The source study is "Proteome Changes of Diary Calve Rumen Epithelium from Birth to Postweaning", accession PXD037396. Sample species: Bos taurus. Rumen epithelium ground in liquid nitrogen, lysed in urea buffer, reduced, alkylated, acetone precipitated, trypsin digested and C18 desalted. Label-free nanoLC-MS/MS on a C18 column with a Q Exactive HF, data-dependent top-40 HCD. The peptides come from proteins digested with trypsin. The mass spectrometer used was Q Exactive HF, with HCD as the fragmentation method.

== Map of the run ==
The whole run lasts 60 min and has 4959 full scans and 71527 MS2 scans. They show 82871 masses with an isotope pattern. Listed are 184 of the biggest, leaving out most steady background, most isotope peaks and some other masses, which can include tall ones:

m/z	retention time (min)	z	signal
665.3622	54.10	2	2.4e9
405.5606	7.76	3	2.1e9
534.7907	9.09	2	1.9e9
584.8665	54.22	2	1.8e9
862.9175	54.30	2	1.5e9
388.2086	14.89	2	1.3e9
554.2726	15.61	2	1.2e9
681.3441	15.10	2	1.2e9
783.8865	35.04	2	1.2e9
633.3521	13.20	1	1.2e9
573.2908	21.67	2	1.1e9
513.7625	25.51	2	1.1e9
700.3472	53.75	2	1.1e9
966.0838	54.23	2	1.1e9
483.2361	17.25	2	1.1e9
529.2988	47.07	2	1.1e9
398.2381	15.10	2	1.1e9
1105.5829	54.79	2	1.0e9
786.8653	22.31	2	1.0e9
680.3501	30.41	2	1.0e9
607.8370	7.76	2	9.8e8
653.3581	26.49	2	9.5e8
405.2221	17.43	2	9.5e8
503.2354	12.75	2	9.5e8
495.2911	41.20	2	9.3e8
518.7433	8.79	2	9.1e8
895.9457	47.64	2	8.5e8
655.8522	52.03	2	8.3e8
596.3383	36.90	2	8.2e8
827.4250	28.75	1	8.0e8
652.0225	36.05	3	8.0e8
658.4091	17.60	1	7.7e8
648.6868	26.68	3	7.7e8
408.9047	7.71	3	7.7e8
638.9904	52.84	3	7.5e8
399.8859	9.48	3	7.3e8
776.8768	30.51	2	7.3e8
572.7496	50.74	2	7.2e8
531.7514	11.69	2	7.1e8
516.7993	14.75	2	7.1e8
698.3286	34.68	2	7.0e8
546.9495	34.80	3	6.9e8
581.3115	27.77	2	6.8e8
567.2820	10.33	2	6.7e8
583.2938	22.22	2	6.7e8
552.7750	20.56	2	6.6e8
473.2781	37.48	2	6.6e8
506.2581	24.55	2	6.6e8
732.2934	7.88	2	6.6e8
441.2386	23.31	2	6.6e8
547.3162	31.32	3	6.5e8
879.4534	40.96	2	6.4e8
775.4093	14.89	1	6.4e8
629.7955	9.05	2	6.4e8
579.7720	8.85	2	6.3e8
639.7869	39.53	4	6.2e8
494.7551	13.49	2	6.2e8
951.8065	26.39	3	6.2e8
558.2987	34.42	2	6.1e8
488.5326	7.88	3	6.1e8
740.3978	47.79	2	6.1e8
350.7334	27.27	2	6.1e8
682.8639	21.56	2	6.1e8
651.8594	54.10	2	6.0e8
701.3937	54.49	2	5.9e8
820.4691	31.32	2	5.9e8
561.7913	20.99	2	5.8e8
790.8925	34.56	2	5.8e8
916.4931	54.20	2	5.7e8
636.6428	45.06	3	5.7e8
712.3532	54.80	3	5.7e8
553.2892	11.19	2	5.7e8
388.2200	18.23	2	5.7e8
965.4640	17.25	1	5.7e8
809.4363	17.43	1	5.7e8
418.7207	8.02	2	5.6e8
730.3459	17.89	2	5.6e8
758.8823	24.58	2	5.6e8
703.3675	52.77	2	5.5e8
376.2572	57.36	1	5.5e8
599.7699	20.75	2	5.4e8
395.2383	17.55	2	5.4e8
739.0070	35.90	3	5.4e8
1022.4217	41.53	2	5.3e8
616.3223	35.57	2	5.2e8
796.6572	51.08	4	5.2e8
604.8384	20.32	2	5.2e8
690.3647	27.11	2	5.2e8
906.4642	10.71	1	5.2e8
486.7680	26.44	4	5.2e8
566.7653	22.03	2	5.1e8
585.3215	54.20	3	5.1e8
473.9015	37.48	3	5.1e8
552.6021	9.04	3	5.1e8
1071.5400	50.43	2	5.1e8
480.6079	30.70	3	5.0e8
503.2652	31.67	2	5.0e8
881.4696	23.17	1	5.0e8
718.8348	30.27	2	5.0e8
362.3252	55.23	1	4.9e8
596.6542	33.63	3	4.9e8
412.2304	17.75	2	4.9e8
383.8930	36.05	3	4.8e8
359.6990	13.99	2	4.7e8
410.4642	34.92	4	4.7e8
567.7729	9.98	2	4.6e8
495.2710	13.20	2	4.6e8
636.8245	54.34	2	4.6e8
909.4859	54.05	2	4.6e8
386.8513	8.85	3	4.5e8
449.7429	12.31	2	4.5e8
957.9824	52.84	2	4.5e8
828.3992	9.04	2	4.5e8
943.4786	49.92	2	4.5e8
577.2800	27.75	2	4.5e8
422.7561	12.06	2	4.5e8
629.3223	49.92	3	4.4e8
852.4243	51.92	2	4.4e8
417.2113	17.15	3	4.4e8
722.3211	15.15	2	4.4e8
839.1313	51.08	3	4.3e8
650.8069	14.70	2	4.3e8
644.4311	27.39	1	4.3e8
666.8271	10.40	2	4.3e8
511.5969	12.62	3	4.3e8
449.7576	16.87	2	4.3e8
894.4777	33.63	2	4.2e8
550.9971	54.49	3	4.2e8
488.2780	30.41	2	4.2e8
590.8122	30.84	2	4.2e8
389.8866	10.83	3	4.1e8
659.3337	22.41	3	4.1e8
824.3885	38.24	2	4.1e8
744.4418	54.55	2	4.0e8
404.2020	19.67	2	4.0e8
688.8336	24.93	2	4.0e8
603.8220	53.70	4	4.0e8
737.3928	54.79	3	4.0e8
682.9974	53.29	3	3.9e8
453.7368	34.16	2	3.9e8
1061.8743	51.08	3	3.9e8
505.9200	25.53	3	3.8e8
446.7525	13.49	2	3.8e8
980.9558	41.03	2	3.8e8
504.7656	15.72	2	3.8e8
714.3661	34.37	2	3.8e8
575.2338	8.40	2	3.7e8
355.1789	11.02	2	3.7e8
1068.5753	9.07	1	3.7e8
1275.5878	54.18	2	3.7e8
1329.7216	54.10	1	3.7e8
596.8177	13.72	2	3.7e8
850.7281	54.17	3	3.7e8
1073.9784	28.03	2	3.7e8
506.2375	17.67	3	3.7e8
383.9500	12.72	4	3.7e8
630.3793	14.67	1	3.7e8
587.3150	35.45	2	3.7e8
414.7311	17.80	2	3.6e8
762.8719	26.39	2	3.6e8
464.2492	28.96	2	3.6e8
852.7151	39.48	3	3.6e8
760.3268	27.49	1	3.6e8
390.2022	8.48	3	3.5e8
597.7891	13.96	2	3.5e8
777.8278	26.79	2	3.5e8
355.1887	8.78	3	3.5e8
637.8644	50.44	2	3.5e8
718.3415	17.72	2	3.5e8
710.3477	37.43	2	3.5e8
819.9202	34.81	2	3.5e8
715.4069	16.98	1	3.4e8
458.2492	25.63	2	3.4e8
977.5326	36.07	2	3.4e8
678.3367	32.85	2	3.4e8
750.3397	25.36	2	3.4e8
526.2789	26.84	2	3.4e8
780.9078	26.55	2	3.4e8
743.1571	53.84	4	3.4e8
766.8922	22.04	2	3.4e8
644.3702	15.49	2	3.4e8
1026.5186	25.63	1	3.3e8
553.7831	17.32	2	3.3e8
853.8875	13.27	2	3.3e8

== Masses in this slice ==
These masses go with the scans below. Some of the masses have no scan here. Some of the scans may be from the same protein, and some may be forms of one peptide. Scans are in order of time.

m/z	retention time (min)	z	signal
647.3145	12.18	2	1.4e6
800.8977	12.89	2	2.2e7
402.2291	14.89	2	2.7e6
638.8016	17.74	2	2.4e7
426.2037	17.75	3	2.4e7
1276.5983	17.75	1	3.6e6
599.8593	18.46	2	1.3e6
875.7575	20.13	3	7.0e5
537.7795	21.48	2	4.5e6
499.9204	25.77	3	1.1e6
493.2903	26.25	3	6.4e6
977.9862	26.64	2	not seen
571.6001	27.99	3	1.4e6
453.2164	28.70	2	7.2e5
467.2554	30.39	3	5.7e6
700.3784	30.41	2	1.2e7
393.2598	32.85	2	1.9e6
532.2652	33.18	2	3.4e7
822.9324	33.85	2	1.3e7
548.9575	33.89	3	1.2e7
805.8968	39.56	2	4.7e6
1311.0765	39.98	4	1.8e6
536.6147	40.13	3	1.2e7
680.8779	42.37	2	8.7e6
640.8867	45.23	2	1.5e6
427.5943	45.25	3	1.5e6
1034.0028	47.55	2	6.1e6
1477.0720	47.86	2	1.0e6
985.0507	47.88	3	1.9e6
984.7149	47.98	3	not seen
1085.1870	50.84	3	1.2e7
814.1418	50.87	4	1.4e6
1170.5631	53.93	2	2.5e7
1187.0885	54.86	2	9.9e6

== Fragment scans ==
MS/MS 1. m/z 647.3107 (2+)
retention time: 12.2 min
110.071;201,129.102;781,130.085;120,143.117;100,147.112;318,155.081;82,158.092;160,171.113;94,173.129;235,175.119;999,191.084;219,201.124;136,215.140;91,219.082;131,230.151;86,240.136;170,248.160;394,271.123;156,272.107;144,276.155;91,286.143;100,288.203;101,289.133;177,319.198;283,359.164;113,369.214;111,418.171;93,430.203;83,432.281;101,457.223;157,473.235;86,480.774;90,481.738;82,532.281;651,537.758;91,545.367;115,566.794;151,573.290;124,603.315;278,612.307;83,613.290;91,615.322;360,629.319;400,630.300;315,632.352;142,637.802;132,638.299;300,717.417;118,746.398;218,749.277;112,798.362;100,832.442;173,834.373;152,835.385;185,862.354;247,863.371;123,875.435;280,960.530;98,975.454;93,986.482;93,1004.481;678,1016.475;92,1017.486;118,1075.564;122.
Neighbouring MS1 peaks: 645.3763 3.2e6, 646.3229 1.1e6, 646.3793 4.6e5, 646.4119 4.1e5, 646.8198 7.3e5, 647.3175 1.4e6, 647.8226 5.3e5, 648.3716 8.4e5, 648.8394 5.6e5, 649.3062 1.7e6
Peptide call: C[Carbamidomethyl]KEENC[Carbamidomethyl]AILR selected as M+1
Posterior probability: 99%
From: Thimet oligopeptidase (THOP1, Q1JPJ8)
Fragment ions: 175.119 y1, 1004.481 y8, 615.322 y5-NH3, 638.299 precursor-NH3^2, 875.435 y7, 746.398 y6, 289.133 b2, 158.092 y1-NH3, 271.123 b2-H2O, 566.794 y9^2, 272.107 b2-NH3, 632.352 y5, 637.802 precursor-H2O^2, 288.203 y2, 418.171 b3, 986.482 y8-H2O

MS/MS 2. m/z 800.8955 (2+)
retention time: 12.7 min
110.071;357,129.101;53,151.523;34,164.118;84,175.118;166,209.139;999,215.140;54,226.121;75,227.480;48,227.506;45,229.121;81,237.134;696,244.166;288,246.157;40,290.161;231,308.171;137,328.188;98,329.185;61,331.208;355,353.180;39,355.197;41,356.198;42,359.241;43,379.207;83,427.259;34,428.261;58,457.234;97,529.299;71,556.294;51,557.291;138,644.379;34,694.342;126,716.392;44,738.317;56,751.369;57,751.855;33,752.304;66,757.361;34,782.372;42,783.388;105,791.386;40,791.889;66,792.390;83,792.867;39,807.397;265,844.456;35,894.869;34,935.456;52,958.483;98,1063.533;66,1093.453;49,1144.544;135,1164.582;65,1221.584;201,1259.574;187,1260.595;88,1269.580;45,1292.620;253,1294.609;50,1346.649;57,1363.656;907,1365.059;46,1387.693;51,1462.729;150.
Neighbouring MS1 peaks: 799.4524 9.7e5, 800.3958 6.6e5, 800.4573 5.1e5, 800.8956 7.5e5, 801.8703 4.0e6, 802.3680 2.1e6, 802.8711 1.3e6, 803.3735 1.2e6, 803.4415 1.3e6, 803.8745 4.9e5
Peptide call: VNKDGENQEVEIAR
Posterior probability: 98%
From: cAMP-dependent protein kinase type II-alpha regulatory subunit (PRKAR2A, P00515)
Fragment ions: 1259.574 y11, 175.118 y1, 1144.544 y10, 694.342 y12^2, 958.483 y8, 457.234 b4, 792.390 precursor-NH3^2, 791.889 precursor-H2O^2, 751.369 y13^2, 1387.693 y12, 716.392 y6, 359.241 y3, 246.157 y2, 844.456 y7, 757.361 b7

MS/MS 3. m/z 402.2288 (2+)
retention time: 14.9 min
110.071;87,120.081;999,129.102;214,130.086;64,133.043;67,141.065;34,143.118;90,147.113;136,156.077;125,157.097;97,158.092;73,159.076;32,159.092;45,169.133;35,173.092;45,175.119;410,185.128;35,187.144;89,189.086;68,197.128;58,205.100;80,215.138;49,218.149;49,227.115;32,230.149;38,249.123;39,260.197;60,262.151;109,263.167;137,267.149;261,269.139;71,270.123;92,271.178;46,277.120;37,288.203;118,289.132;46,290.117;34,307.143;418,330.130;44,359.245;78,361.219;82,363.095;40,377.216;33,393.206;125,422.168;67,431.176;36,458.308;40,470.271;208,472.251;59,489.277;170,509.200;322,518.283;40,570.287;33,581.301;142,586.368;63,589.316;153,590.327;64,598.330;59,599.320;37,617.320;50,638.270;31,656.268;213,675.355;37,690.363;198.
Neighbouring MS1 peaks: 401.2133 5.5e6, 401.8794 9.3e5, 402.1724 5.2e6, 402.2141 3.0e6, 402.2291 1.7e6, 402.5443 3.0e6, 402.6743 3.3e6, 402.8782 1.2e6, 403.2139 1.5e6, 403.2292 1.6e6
Peptide call: ITAEELK
Posterior probability: 60%
Lower-ranked matches: LTAEEIK (25%)
From: Peptidyl-prolyl cis-trans isomerase FKBP10 (FKBP10, Q2HJ89) (or a close relative)
Fragment ions (best match): 129.102 y1-H2O, 690.363 y6, 589.316 y5, 147.113 y1, 187.144 a2, 130.086 y1-NH3, 260.197 y2, 197.128 b2-H2O, 215.138 b2, 518.283 y4

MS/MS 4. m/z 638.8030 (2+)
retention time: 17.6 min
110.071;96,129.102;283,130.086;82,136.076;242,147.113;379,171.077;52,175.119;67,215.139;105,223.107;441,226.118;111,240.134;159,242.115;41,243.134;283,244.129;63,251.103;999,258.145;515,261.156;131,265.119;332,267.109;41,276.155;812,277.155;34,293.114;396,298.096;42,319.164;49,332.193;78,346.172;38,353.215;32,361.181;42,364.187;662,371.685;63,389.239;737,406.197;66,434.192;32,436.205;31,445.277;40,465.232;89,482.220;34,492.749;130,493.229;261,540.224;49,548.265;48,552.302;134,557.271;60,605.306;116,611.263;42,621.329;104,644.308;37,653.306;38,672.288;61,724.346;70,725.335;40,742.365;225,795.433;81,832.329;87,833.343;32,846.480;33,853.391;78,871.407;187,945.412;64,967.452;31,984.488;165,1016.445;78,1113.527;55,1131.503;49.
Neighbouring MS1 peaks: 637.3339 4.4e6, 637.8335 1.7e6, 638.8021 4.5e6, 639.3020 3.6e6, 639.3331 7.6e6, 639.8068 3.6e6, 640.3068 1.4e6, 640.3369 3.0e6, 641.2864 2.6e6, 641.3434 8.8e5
Peptide call: YEIEHC[Carbamidomethyl]LANK
Posterior probability: 99%
From: Alpha-2-macroglobulin (A2M, Q7SIH1)
Fragment ions: 293.114 b2, 147.113 y1, 265.119 a2, 129.102 y1-H2O, 136.076 Imm-Y, 742.365 y6, 871.407 y7, 984.488 y8, 261.156 y2, 492.749 y8^2, 605.306 y5, 110.071 Imm-H, 832.329 b6, 130.086 y1-NH3, 853.391 y7-H2O, 332.193 y3, 1016.445 b8, 406.197 b3, 945.412 b7, 371.685 y6^2, 244.129 y2-NH3, 557.271 y9^2, 1113.527 y9, 540.224 IEHC[Carbamidomethyl] internal, 548.265 y9-H2O^2, 445.277 y4, 725.335 y6-NH3, 482.220 HC[Carbamidomethyl]LA internal, 436.205 y7^2

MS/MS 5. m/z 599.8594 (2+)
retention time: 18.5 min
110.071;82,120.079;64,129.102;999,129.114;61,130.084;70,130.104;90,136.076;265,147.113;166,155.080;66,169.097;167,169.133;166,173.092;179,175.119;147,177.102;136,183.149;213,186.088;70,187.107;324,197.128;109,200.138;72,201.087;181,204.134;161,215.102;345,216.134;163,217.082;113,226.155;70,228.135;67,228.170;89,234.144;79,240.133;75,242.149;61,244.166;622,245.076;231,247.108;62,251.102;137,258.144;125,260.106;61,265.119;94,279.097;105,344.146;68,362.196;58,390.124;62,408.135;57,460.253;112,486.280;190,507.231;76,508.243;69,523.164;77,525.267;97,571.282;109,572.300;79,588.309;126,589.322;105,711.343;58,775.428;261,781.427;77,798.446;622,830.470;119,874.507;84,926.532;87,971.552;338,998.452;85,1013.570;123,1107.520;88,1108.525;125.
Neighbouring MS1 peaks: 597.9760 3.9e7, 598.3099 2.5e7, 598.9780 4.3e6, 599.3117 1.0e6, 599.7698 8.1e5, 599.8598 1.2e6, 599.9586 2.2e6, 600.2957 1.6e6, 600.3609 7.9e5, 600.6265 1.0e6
Peptide call: KVPVSVNLQSK
Posterior probability: 99%
From: Ribosomal L1 domain-containing protein 1 (RSL1D1, A4FV97)
Fragment ions: 129.102 y1-H2O, 971.552 y9, 775.428 y7, 486.280 y9^2, 147.113 y1, 216.134 y2-H2O, 589.322 y5, 130.104 y1-H2O M+1, 228.170 b2, 874.507 y8, 234.144 y2, 572.300 y5-NH3, 130.084 y1-NH3
Likely interfering peptide: VDEYDYSKPIQGQQK/3 at m/z 599.96, with 215.102 b2, 344.146 b3, 460.253 y4, 588.309 y5, 798.446 y7, 1013.570 y9

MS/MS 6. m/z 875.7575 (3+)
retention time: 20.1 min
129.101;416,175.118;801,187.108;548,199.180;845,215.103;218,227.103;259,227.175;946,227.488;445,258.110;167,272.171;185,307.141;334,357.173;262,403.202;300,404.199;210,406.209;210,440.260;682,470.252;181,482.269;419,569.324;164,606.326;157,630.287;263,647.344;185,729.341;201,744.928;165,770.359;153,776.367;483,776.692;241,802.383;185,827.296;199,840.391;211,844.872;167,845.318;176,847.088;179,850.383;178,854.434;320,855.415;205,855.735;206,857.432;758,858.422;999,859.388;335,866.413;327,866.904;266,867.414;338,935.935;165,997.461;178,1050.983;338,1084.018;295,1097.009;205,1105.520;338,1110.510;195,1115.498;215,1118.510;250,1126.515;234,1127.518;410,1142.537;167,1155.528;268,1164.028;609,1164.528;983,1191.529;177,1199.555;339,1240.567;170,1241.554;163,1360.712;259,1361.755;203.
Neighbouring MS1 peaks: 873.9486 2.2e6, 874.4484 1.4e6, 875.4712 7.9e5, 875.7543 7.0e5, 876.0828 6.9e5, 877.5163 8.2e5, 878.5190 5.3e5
Peptide call: LLAPETETHQQETQELEENKEK selected as M+1
Posterior probability: 90%
From: TOR1AIP2 protein (TOR1AIP2, A5PKH0)
Fragment ions: 1164.528 y19^2 M+1, 227.175 b2, 199.180 a2, 1164.028 y19^2, 776.367 y6, 129.101 y1-H2O, 1199.555 y20^2, 1050.983 y17^2, 859.388 b15-H2O^2, 1155.528 y19-NH3^2, 1115.498 y18^2, 647.344 y5, 935.935 y15^2

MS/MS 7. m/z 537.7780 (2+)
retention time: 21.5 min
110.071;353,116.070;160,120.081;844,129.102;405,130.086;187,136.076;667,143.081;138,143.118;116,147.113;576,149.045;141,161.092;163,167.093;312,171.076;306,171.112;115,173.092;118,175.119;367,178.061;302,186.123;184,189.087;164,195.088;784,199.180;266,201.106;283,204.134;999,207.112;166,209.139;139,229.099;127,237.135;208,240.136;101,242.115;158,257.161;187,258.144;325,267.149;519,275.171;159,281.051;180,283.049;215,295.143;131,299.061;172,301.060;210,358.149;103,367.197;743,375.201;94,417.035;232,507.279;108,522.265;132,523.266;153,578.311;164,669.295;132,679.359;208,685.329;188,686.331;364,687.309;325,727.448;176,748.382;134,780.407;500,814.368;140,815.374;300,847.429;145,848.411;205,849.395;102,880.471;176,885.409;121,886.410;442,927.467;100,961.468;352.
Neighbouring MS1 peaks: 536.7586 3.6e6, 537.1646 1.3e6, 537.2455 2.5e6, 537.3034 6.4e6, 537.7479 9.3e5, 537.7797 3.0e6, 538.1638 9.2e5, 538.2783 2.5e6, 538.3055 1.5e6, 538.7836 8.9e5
Peptide call: FFTTASSSVK
Posterior probability: 99%
From: Ribosomal L1 domain-containing protein 1 (RSL1D1, A4FV97)
Fragment ions: 120.081 Imm-F, 147.113 y1, 267.149 a2, 780.407 y8, 129.102 y1-H2O, 679.359 y7, 130.086 y1-NH3, 578.311 y6, 295.143 b2, 507.279 y5, 927.467 y9

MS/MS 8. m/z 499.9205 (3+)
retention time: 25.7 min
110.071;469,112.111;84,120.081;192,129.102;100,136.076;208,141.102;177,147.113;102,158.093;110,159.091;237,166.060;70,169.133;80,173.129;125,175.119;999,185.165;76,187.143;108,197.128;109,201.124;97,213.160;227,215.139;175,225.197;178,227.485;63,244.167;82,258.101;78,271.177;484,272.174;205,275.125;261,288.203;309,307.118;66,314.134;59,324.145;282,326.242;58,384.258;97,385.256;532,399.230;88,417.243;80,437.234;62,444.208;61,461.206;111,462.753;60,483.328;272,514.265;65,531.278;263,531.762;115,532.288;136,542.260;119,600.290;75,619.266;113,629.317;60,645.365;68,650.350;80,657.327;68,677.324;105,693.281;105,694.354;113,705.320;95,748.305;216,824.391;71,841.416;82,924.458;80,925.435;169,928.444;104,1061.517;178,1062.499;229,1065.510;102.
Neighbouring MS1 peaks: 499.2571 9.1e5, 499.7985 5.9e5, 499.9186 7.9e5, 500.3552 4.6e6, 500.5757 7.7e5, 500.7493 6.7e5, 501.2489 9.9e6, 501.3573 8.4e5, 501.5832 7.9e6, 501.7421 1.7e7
Peptide call: no confident match

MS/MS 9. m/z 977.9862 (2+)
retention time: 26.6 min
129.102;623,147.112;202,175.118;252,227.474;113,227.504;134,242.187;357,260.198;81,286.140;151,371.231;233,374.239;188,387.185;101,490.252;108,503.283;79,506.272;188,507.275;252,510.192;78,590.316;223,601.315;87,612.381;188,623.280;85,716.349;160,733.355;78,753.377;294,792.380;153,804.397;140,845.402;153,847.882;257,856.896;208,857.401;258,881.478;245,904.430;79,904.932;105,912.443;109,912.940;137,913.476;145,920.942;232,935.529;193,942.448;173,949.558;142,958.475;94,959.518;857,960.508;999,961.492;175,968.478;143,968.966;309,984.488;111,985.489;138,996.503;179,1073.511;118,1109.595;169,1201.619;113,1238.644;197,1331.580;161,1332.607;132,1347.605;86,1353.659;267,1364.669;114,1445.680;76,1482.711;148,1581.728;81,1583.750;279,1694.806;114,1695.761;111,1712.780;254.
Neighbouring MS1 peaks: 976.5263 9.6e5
Peptide call: LKETEDELDKYSENLK selected as M+1
Posterior probability: 99%
From: Tropomyosin alpha-4 chain (TPM4, A6QR15)
Fragment ions: 129.102 y1-H2O, 242.187 b2, 968.966 precursor-NH3^2, 753.377 y6, 1583.750 y13, 1353.659 y11, 857.401 y14^2 M+1, 847.882 b14^2, 1712.780 y14, 881.478 y7, 371.231 b3, 920.942 y15^2, 590.316 y5, 856.896 y14^2, 147.112 y1, 1238.644 y10, 374.239 y3, 996.503 y8, 1109.595 y9, 716.349 b6, 792.380 y13^2, 845.402 b7, 1482.711 y12, 968.478 precursor-H2O^2, 912.940 y15-NH3^2 M+1, 1073.511 b9, 1364.669 b11, 1694.806 b14, 1695.761 y14-NH3, 912.443 y15-NH3^2, 904.932 b15^2 M+1, 958.475 b8, 601.315 b5, 1347.605 b11-NH3, 260.198 y2, 503.283 y4, 904.430 b15^2

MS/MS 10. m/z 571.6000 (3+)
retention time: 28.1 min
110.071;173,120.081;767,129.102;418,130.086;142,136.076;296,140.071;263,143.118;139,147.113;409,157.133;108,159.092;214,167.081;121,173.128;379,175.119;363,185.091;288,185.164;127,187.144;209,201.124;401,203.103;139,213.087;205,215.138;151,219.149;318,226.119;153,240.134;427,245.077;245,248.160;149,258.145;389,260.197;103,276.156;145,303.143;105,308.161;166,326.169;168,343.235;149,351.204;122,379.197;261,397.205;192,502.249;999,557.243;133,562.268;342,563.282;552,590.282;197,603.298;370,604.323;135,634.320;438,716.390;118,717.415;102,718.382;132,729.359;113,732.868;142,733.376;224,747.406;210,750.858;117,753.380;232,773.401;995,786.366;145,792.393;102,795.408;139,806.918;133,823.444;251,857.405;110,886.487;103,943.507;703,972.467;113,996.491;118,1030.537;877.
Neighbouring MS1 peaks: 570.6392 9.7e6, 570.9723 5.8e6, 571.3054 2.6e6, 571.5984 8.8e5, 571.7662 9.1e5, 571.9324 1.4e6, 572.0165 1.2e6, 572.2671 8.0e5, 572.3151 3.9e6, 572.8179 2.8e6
Peptide call: ETEDELDKYSENLK
Posterior probability: 90%
From: Tropomyosin alpha-4 chain (TPM4, A6QR15)
Fragment ions: 129.102 y1-H2O, 147.113 y1, 136.076 Imm-Y, 753.380 y6, 213.087 b2-H2O, 130.086 y1-NH3, 203.103 a2, 996.491 y8, 260.197 y2
Likely interfering peptide: ISGLGLTPEEK/2 at m/z 572.31, with 201.124 b2, 258.145 b3, 276.156 y2, 502.249 y4, 603.298 y5, 773.401 y7, 886.487 y8, 943.507 y9, 1030.537 y10

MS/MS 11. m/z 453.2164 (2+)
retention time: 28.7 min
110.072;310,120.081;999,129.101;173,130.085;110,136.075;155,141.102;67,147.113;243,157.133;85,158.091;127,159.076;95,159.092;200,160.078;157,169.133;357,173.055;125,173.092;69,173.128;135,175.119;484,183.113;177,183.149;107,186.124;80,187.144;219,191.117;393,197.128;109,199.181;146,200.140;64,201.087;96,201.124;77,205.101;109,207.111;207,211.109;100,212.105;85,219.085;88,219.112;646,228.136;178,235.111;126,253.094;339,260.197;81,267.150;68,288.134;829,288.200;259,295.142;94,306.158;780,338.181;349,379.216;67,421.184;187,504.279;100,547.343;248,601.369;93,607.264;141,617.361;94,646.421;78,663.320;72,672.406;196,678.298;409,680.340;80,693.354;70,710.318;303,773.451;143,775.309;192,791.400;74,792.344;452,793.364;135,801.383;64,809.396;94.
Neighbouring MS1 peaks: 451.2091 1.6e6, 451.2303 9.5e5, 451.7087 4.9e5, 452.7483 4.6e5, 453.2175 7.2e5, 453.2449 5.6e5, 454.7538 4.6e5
Peptide call: INAWDMR
Posterior probability: 99%
From: Thimet oligopeptidase (THOP1, Q1JPJ8)
Fragment ions: 306.158 y2, 175.119 y1, 792.344 y6, 678.298 y5, 159.092 Imm-W, 775.309 y6-NH3, 421.184 y3, 228.136 b2, 607.264 y4, 158.091 y1-NH3, 211.109 b2-NH3, 200.140 a2

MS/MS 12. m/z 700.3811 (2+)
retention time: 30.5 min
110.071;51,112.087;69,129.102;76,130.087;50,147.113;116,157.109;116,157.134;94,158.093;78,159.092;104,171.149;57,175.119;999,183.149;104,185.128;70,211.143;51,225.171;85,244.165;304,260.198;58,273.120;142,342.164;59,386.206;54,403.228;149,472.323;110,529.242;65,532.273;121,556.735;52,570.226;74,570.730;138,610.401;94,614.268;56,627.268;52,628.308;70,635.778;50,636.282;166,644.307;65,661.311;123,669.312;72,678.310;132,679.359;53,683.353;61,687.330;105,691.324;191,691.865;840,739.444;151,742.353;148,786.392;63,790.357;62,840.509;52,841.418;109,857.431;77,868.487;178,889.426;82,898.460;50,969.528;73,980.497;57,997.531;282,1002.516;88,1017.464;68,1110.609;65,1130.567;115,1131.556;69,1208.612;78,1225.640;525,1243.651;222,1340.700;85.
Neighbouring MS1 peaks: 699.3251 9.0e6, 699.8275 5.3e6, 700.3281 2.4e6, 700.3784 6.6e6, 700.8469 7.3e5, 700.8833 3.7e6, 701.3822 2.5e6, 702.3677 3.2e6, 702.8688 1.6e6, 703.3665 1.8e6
Peptide call: RIQLVEEELDR
Posterior probability: 99%
From: Tropomyosin alpha-4 chain (TPM4, A6QR15) (or a close relative)
Fragment ions: 175.119 y1, 691.865 precursor-NH3^2, 1225.640 b10, 997.531 b8, 1243.651 y10, 868.487 b7, 739.444 b6, 403.228 y3, 273.120 y2-NH3, 661.311 y5, 532.273 y4, 157.109 y1-H2O, 1130.567 y9, 610.401 b5, 1002.516 y8, 889.426 y7, 158.093 y1-NH3, 1208.612 b10-NH3, 969.528 a8, 112.087 Imm-R-NH3, 1110.609 b9, 790.357 y6, 980.497 b8-NH3, 386.206 y3-NH3

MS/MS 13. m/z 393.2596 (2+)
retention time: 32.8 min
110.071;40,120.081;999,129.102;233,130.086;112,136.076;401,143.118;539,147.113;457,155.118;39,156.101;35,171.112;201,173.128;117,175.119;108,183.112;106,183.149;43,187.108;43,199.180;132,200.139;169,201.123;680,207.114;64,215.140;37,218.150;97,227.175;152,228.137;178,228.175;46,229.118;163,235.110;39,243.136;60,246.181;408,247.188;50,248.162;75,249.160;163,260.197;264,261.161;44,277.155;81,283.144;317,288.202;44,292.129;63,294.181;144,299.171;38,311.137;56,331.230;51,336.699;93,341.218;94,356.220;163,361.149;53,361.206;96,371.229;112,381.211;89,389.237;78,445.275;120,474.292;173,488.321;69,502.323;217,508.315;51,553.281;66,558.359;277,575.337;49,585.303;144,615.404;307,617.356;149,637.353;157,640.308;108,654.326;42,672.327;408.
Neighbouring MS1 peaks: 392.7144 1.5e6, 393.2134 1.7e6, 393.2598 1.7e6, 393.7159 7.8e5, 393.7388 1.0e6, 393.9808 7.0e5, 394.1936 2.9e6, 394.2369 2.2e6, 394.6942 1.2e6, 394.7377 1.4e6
Peptide call: AVILELK
Posterior probability: 85%
From: Thimet oligopeptidase (THOP1, Q1JPJ8)
Fragment ions: 143.118 a2, 147.113 y1, 615.404 y5, 260.197 y2, 129.102 y1-H2O, 502.323 y4, 171.112 b2, 356.220 ILE internal, 130.086 y1-NH3, 371.229 y3-H2O, 389.237 y3, 508.315 b5-H2O

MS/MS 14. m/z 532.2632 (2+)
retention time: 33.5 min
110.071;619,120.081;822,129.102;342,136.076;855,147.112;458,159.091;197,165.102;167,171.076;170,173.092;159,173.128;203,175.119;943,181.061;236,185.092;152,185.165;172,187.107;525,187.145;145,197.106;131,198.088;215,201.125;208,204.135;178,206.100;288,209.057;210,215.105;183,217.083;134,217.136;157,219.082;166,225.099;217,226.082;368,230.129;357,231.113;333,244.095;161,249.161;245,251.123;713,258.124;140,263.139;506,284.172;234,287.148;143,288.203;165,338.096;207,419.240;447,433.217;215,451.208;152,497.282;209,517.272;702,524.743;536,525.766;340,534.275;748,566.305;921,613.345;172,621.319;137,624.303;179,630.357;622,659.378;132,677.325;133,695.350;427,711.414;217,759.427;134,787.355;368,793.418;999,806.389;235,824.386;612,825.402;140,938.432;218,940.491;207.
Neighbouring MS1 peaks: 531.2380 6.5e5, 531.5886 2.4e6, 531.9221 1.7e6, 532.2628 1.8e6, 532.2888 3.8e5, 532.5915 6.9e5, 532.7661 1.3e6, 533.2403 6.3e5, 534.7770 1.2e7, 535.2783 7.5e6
Peptide call: LYYSFQDK
Posterior probability: 65%
From: non-specific serine/threonine protein kinase (LATS1, E1BCH5), if the peptide is right
Fragment ions: 136.076 Imm-Y, 120.081 Imm-F, 147.112 y1, 787.355 y6, 129.102 y1-H2O, 249.161 a2, 624.303 y5

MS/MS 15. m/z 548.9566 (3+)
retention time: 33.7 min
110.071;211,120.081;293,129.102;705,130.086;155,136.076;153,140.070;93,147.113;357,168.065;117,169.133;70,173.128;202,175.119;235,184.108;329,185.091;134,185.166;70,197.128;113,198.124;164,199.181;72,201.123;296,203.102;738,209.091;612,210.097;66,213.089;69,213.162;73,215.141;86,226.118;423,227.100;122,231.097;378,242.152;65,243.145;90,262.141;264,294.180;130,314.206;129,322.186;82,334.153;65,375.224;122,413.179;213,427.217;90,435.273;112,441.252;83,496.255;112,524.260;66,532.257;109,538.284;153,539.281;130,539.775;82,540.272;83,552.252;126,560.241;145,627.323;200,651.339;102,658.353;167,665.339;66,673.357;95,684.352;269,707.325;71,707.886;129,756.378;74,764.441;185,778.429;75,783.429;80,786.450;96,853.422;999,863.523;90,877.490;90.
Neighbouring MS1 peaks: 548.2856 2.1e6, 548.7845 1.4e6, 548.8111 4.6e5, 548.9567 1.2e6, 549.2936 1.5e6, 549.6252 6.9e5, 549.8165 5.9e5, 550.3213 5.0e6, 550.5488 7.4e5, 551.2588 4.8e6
Peptide call: TEVSNNHVLIYLDK
Posterior probability: 99%
From: Alpha-2-macroglobulin (A2M, Q7SIH1)
Fragment ions: 203.102 a2, 129.102 y1-H2O, 231.097 b2, 147.113 y1, 262.141 y2, 110.071 Imm-H, 658.353 y11^2, 130.086 y1-NH3, 136.076 Imm-Y, 538.284 y4, 707.886 y12^2, 375.224 y3, 863.523 y7, 213.089 b2-H2O

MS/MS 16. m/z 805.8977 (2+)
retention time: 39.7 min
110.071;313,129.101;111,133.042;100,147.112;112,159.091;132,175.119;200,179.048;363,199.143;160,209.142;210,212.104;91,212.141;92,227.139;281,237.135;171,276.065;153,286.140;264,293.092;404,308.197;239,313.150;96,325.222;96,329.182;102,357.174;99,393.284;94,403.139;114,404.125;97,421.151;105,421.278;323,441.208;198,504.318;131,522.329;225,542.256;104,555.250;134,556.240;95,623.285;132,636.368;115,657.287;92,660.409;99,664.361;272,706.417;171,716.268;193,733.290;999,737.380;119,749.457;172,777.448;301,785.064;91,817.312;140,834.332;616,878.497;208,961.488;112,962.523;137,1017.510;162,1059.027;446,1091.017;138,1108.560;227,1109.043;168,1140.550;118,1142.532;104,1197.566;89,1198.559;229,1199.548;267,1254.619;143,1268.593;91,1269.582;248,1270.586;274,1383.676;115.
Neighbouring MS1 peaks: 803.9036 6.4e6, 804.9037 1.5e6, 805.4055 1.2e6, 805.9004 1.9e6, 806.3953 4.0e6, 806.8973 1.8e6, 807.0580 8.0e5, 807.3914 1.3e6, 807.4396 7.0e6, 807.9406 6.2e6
Peptide call: LGDAPPLITPGSAQNC[Carbamidomethyl]
Posterior probability: 99%
From: FXYD domain-containing ion transport regulator (FXYD3, A0ABI0P291)
Fragment ions: 733.290 y7, 834.332 y8, 293.092 y2, 179.048 y1, 421.278 PPLI internal, 777.448 b8, 664.361 b7, 286.140 b3, 308.197 PPL internal, 522.329 PPLIT internal, 878.497 b9, 441.208 PGSAQ internal, 716.268 y7-NH3, 749.457 a8, 276.065 y2-NH3, 1254.619 y12, 817.312 y8-NH3, 555.250 PGSAQN internal, 1140.550 y11-NH3, 636.368 a7, 403.139 y3-H2O, 421.151 y3, 329.182 a4, 133.042 Imm-C(cam), 357.174 b4, 404.125 y3-NH3, 313.150 PGSA internal

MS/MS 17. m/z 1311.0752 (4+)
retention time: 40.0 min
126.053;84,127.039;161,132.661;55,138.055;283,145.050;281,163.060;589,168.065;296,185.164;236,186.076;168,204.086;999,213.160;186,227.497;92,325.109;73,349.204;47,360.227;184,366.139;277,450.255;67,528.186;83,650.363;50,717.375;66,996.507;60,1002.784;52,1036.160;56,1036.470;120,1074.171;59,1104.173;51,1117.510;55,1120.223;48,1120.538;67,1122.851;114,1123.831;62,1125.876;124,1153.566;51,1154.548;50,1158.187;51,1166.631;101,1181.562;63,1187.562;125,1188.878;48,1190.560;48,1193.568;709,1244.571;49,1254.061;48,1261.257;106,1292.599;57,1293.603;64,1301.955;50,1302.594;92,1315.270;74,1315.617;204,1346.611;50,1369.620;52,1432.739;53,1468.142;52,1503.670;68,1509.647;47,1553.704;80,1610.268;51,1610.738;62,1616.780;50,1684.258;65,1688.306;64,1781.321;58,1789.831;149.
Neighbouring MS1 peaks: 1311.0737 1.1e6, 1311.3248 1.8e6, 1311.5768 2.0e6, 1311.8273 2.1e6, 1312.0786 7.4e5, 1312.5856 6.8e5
Peptide call: VIFITANEANHNSN[Glycan:HexNAc2Hex9]TTTDEHGLAQFSITTTK selected as M+1
Posterior probability: 90%
From: Alpha-2-macroglobulin (A2M, Q7SIH1)
Fragment ions: 204.086 ox HexNAc, 1193.568 Y1^3, 168.065 ox HexNAc-2H2O, 138.055 ox HexNAc fragment, 366.139 ox HexHexNAc, 185.164 a2, 213.160 b2, 360.227 b3, 186.076 ox HexNAc-H2O, 1789.831 Y1^2, 1125.876 Y0^3, 1261.257 Y2^3, 1166.631 y11, 528.186 ox Hex2HexNAc, 1315.270 Y3^3, 450.255 y4, 1688.306 Y0^2, 1181.562 b22-H2O^2, 1432.739 y13, 650.363 y6, 1244.571 y23^2, 1190.560 b22^2, 349.204 y3

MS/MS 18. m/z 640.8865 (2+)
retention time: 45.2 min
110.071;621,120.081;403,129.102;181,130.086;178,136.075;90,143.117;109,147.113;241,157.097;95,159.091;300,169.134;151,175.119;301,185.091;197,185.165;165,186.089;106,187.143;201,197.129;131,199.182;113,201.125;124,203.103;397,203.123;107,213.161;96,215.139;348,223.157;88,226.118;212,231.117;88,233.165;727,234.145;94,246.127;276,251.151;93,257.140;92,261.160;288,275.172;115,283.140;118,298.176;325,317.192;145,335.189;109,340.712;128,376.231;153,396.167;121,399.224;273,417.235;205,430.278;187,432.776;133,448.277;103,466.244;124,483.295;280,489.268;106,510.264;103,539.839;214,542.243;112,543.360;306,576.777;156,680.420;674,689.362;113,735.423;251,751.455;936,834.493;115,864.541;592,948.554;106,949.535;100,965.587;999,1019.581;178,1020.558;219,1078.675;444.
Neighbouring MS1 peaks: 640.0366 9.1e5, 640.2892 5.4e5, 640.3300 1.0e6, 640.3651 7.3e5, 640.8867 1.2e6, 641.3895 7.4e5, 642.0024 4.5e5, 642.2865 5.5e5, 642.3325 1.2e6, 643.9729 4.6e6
Peptide call: TTITLAHLLAAR
Posterior probability: 99%
From: Family with sequence similarity 98 member B (FAM98B, A0AAA9T5P2)
Fragment ions: 965.587 y9, 751.455 y7, 680.420 y6, 110.071 Imm-H, 864.541 y8, 1078.675 y10, 203.103 b2, 215.139 TI internal, 298.176 b3-H2O, 543.360 y5, 175.119 y1, 483.295 y9^2, 399.224 b4-H2O, 539.839 y10^2, 417.235 b4, 187.143 TI-CO internal, 185.091 b2-H2O, 430.278 y4, 376.231 y7^2, 317.192 y3, 432.776 y8^2, 197.129 TI-H2O internal, 340.712 y6^2, 948.554 y9-NH3, 251.151 HL internal, 223.157 HL-CO internal

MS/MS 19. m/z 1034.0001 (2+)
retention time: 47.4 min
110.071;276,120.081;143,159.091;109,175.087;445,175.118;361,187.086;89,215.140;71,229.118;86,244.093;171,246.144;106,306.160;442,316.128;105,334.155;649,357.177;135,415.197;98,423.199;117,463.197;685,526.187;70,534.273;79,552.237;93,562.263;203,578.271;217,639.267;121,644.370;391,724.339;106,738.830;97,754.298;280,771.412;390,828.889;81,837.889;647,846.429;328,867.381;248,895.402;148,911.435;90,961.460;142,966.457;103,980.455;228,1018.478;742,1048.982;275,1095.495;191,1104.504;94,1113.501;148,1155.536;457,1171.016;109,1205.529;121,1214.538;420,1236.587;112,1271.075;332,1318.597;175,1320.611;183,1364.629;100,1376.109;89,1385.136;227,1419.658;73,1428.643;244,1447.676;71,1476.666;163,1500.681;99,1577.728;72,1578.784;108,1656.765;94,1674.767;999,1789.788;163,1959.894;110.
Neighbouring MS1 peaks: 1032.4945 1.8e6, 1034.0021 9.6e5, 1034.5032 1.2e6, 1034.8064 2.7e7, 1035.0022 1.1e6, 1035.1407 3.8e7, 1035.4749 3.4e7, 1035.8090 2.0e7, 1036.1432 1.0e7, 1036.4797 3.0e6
Peptide call: EENVGLHQTLDQTLNELN
Posterior probability: 45%
From: Tropomyosin alpha-4 chain (TPM4, A6QR15), if the peptide is right
Fragment ions: 110.071 Imm-H, 357.177 y3-H2O, 1236.587 b11, 1578.784 b14, 246.144 y2, 724.339 b13-H2O^2, 1364.629 b12, 911.435 b16^2, 229.118 y2-NH3, 1447.676 b13-H2O

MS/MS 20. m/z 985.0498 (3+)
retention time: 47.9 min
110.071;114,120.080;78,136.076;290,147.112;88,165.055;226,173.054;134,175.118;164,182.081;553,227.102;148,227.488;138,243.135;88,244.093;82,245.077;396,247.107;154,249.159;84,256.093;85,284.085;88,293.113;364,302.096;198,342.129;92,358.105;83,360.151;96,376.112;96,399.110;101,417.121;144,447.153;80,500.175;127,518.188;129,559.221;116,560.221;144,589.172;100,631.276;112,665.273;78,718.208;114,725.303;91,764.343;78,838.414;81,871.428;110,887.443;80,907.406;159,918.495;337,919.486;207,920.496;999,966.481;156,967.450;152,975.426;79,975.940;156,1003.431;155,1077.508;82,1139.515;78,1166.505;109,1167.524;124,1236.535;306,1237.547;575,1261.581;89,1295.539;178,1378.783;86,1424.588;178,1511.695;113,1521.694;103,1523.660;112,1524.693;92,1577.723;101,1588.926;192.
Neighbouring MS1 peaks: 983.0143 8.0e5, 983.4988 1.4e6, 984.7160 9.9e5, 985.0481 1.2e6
Peptide call: EDMAALEKDYEEVGADSAEGDDEGDEY selected as M+1
Posterior probability: 90%
From: Tubulin alpha-1C chain (TUBA1C, Q3ZCJ7)
Fragment ions: 182.081 y1, 245.077 b2, 293.113 y2-H2O, 136.076 Imm-Y, 302.096 EGD internal, 1424.588 b12, 1295.539 b11, 1003.431 b9, 417.121 EGDD internal, 518.188 b5, 500.175 b5-H2O, 631.276 b6, 1523.660 b13, 1166.505 b10, 376.112 b3, 284.085 EGD-H2O internal, 358.105 b3-H2O, 244.093 GAD internal, 447.153 b4

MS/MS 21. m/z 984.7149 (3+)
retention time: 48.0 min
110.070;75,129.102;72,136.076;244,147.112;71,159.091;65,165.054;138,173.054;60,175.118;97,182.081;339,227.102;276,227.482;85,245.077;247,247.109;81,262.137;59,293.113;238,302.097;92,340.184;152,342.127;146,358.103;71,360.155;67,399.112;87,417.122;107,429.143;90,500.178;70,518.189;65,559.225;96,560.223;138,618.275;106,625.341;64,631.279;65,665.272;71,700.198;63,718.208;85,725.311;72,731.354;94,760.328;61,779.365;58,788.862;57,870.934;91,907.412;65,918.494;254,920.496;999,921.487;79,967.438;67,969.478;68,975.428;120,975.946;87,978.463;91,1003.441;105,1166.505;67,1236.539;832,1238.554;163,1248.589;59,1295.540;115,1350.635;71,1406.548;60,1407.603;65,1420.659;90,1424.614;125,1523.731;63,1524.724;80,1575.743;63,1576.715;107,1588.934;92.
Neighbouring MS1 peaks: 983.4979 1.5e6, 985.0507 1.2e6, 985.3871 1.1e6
Peptide call: EDMAALEKDYEEVGADSAEGDDEGDEY
Posterior probability: 90%
From: Tubulin alpha-1C chain (TUBA1C, Q3ZCJ7)
Fragment ions: 182.081 y1, 245.077 b2, 136.076 Imm-Y, 293.113 y2-H2O, 1424.614 b12, 1295.540 b11, 1003.441 b9, 302.097 EGD internal, 429.143 b4-H2O, 358.103 b3-H2O, 500.178 b5-H2O, 1166.505 b10, 631.279 b6, 518.189 b5, 760.328 b7

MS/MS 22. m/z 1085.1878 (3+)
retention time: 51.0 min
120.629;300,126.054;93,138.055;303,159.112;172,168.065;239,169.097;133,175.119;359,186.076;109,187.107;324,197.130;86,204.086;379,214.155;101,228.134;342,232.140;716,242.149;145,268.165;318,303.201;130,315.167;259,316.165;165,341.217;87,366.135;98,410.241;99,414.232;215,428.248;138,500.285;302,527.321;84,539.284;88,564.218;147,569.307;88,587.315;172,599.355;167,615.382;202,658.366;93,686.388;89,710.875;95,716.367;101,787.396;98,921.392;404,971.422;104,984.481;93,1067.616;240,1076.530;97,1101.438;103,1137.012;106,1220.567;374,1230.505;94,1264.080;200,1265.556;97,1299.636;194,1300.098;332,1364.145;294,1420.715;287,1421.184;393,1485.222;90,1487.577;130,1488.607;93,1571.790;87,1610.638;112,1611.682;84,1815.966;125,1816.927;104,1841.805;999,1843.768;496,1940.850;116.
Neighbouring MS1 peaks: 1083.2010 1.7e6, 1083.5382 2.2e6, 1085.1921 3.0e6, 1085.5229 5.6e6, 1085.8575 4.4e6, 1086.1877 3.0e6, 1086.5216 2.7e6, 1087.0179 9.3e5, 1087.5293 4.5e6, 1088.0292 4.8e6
Peptide call: VSVQLEASPAFLAVPEKEQETYC[Carbamidomethyl]IC[Carbamidomethyl]GN[Deamidated]GR
Posterior probability: 90%
From: Alpha-2-macroglobulin (A2M, Q7SIH1)
Fragment ions: 232.140 y2, 921.392 y15^2, 1220.567 y21^2, 175.119 y1, 228.134 VQ internal, 187.107 b2, 268.165 b3-H2O, 500.285 PAFLA internal, 315.167 SVQ internal, 414.232 b4, 1264.080 y22^2, 159.112 a2, 599.355 PAFLAV internal, 316.165 PAF internal, 564.218 y5, 242.149 QL internal, 428.248 SVQL internal, 169.097 b2-H2O, 1487.577 y12, 1940.850 y16, 1101.438 y9, 214.155 QL-CO internal, 341.217 VQL internal, 197.130 VP internal, 527.321 b5

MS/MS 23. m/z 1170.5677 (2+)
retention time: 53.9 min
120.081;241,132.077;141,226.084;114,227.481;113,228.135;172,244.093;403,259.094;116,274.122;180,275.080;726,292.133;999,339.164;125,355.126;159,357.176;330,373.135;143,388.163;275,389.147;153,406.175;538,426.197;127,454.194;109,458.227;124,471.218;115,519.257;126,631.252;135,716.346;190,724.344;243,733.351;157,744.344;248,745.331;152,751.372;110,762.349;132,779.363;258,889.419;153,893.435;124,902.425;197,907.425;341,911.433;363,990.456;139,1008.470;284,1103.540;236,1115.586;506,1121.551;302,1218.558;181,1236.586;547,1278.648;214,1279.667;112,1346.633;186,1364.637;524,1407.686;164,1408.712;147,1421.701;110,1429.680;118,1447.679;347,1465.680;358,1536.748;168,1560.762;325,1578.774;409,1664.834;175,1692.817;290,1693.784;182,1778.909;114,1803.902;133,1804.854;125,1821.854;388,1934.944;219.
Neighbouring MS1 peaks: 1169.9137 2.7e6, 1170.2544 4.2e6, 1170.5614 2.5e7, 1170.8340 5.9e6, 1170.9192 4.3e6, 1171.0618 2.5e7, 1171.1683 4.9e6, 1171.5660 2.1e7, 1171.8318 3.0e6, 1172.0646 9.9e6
Peptide call: EENVGLHQTLDQTLNELNC[Carbamidomethyl]I
Posterior probability: 99%
From: Tropomyosin alpha-4 chain (TPM4, A6QR15)
Fragment ions: 292.133 y2, 275.080 NC[Carbamidomethyl] internal, 1236.586 b11, 406.175 y3, 1364.637 b12, 1578.774 b14, 244.093 EN internal, 1821.854 b16, 911.433 b16^2, 1465.680 b13, 1447.679 b13-H2O, 907.425 b8, 357.176 LDQ internal, 1560.762 b14-H2O, 1121.551 b10, 1692.817 b15, 1008.470 b9, 388.163 y3-H2O, 779.363 b7, 744.344 y6-H2O, 724.344 b13-H2O^2, 1103.540 b10-H2O, 1934.944 b17, 902.425 b16-H2O^2, 1346.633 b12-H2O, 1218.558 b11-H2O, 274.122 y2-H2O, 228.135 LN internal, 355.126 b3-H2O, 733.351 b13^2, 389.147 y3-NH3, 889.419 b8-H2O, 745.331 y6-NH3, 373.135 b3, 990.456 b9-H2O, 762.349 y6, 519.257 y4, 1804.854 b16-NH3, 458.227 QTLD internal, 259.094 b2, 471.218 NELN internal, 751.372 a7, 454.194 b4-H2O

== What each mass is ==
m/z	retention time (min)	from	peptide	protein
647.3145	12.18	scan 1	C[Carbamidomethyl]KEENC[Carbamidomethyl]AILR selected as M+1	THOP1
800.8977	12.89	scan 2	VNKDGENQEVEIAR	PRKAR2A
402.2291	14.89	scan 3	ITAEELK (I or L uncertain)	FKBP10 (or a close relative)
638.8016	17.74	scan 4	YEIEHC[Carbamidomethyl]LANK	A2M
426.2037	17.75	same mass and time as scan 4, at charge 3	YEIEHC[Carbamidomethyl]LANK	A2M
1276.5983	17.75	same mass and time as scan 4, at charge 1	YEIEHC[Carbamidomethyl]LANK	A2M
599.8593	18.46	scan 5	KVPVSVNLQSK	RSL1D1
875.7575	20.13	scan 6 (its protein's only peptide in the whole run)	LLAPETETHQQETQELEENKEK selected as M+1	TOR1AIP2 (rests on one peptide)
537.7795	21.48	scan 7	FFTTASSSVK	RSL1D1
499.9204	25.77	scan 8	unknown	-
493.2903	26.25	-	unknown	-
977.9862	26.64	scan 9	LKETEDELDKYSENLK selected as M+1	TPM4
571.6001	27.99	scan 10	ETEDELDKYSENLK	TPM4
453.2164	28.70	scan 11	INAWDMR	THOP1
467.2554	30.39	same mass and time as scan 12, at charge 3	RIQLVEEELDR	TPM4 (or a close relative)
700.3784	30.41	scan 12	RIQLVEEELDR	TPM4 (or a close relative)
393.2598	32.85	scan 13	AVILELK	THOP1
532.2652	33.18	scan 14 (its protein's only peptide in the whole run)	LYYSFQDK (uncertain)	LATS1, if the peptide is right (rests on one peptide)
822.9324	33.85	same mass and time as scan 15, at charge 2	TEVSNNHVLIYLDK	A2M
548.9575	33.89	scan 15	TEVSNNHVLIYLDK	A2M
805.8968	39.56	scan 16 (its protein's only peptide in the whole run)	LGDAPPLITPGSAQNC[Carbamidomethyl]	FXYD3 (rests on one peptide)
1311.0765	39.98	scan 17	VIFITANEANHNSN[Glycan:HexNAc2Hex9]TTTDEHGLAQFSITTTK selected as M+1	A2M
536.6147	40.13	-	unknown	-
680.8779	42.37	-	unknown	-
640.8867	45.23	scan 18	TTITLAHLLAAR	FAM98B
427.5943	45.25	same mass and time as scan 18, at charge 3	TTITLAHLLAAR	FAM98B
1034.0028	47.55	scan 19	EENVGLHQTLDQTLNELN (only a guess)	TPM4, if the peptide is right
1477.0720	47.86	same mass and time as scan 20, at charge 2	EDMAALEKDYEEVGADSAEGDDEGDEY selected as M+1	TUBA1C
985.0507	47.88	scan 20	EDMAALEKDYEEVGADSAEGDDEGDEY selected as M+1	TUBA1C
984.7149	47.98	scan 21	EDMAALEKDYEEVGADSAEGDDEGDEY	TUBA1C
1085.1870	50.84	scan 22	VSVQLEASPAFLAVPEKEQETYC[Carbamidomethyl]IC[Carbamidomethyl]GN[Deamidated]GR	A2M
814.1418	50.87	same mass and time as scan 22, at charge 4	VSVQLEASPAFLAVPEKEQETYC[Carbamidomethyl]IC[Carbamidomethyl]GN[Deamidated]GR	A2M
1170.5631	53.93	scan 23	EENVGLHQTLDQTLNELNC[Carbamidomethyl]I	TPM4
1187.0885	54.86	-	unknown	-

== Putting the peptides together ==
- Scans 1, 11 and 13: 3 peptides of Thimet oligopeptidase (THOP1, Q1JPJ8). These scans cover residues 248-257, 311-317 and 332-338 of its 687 residues.
- Scans 4, 15, 17 and 22: 4 peptides of Alpha-2-macroglobulin (A2M, Q7SIH1). These scans cover residues 383-413, 558-567, 826-854 and 1444-1457 of its 1510 residues.
- Scans 5 and 7: 2 peptides of Ribosomal L1 domain-containing protein 1 (RSL1D1, A4FV97). These scans cover residues 176-186 and 454-463 of its 482 residues.
- Scans 9, 10, 12 and 23: 4 peptides of Tropomyosin alpha-4 chain (TPM4, A6QR15). These scans cover residues 50-65, 91-101 and 265-284 of its 284 residues. 1 of the peptides could also come from a close relative. Scan 19 may belong here too.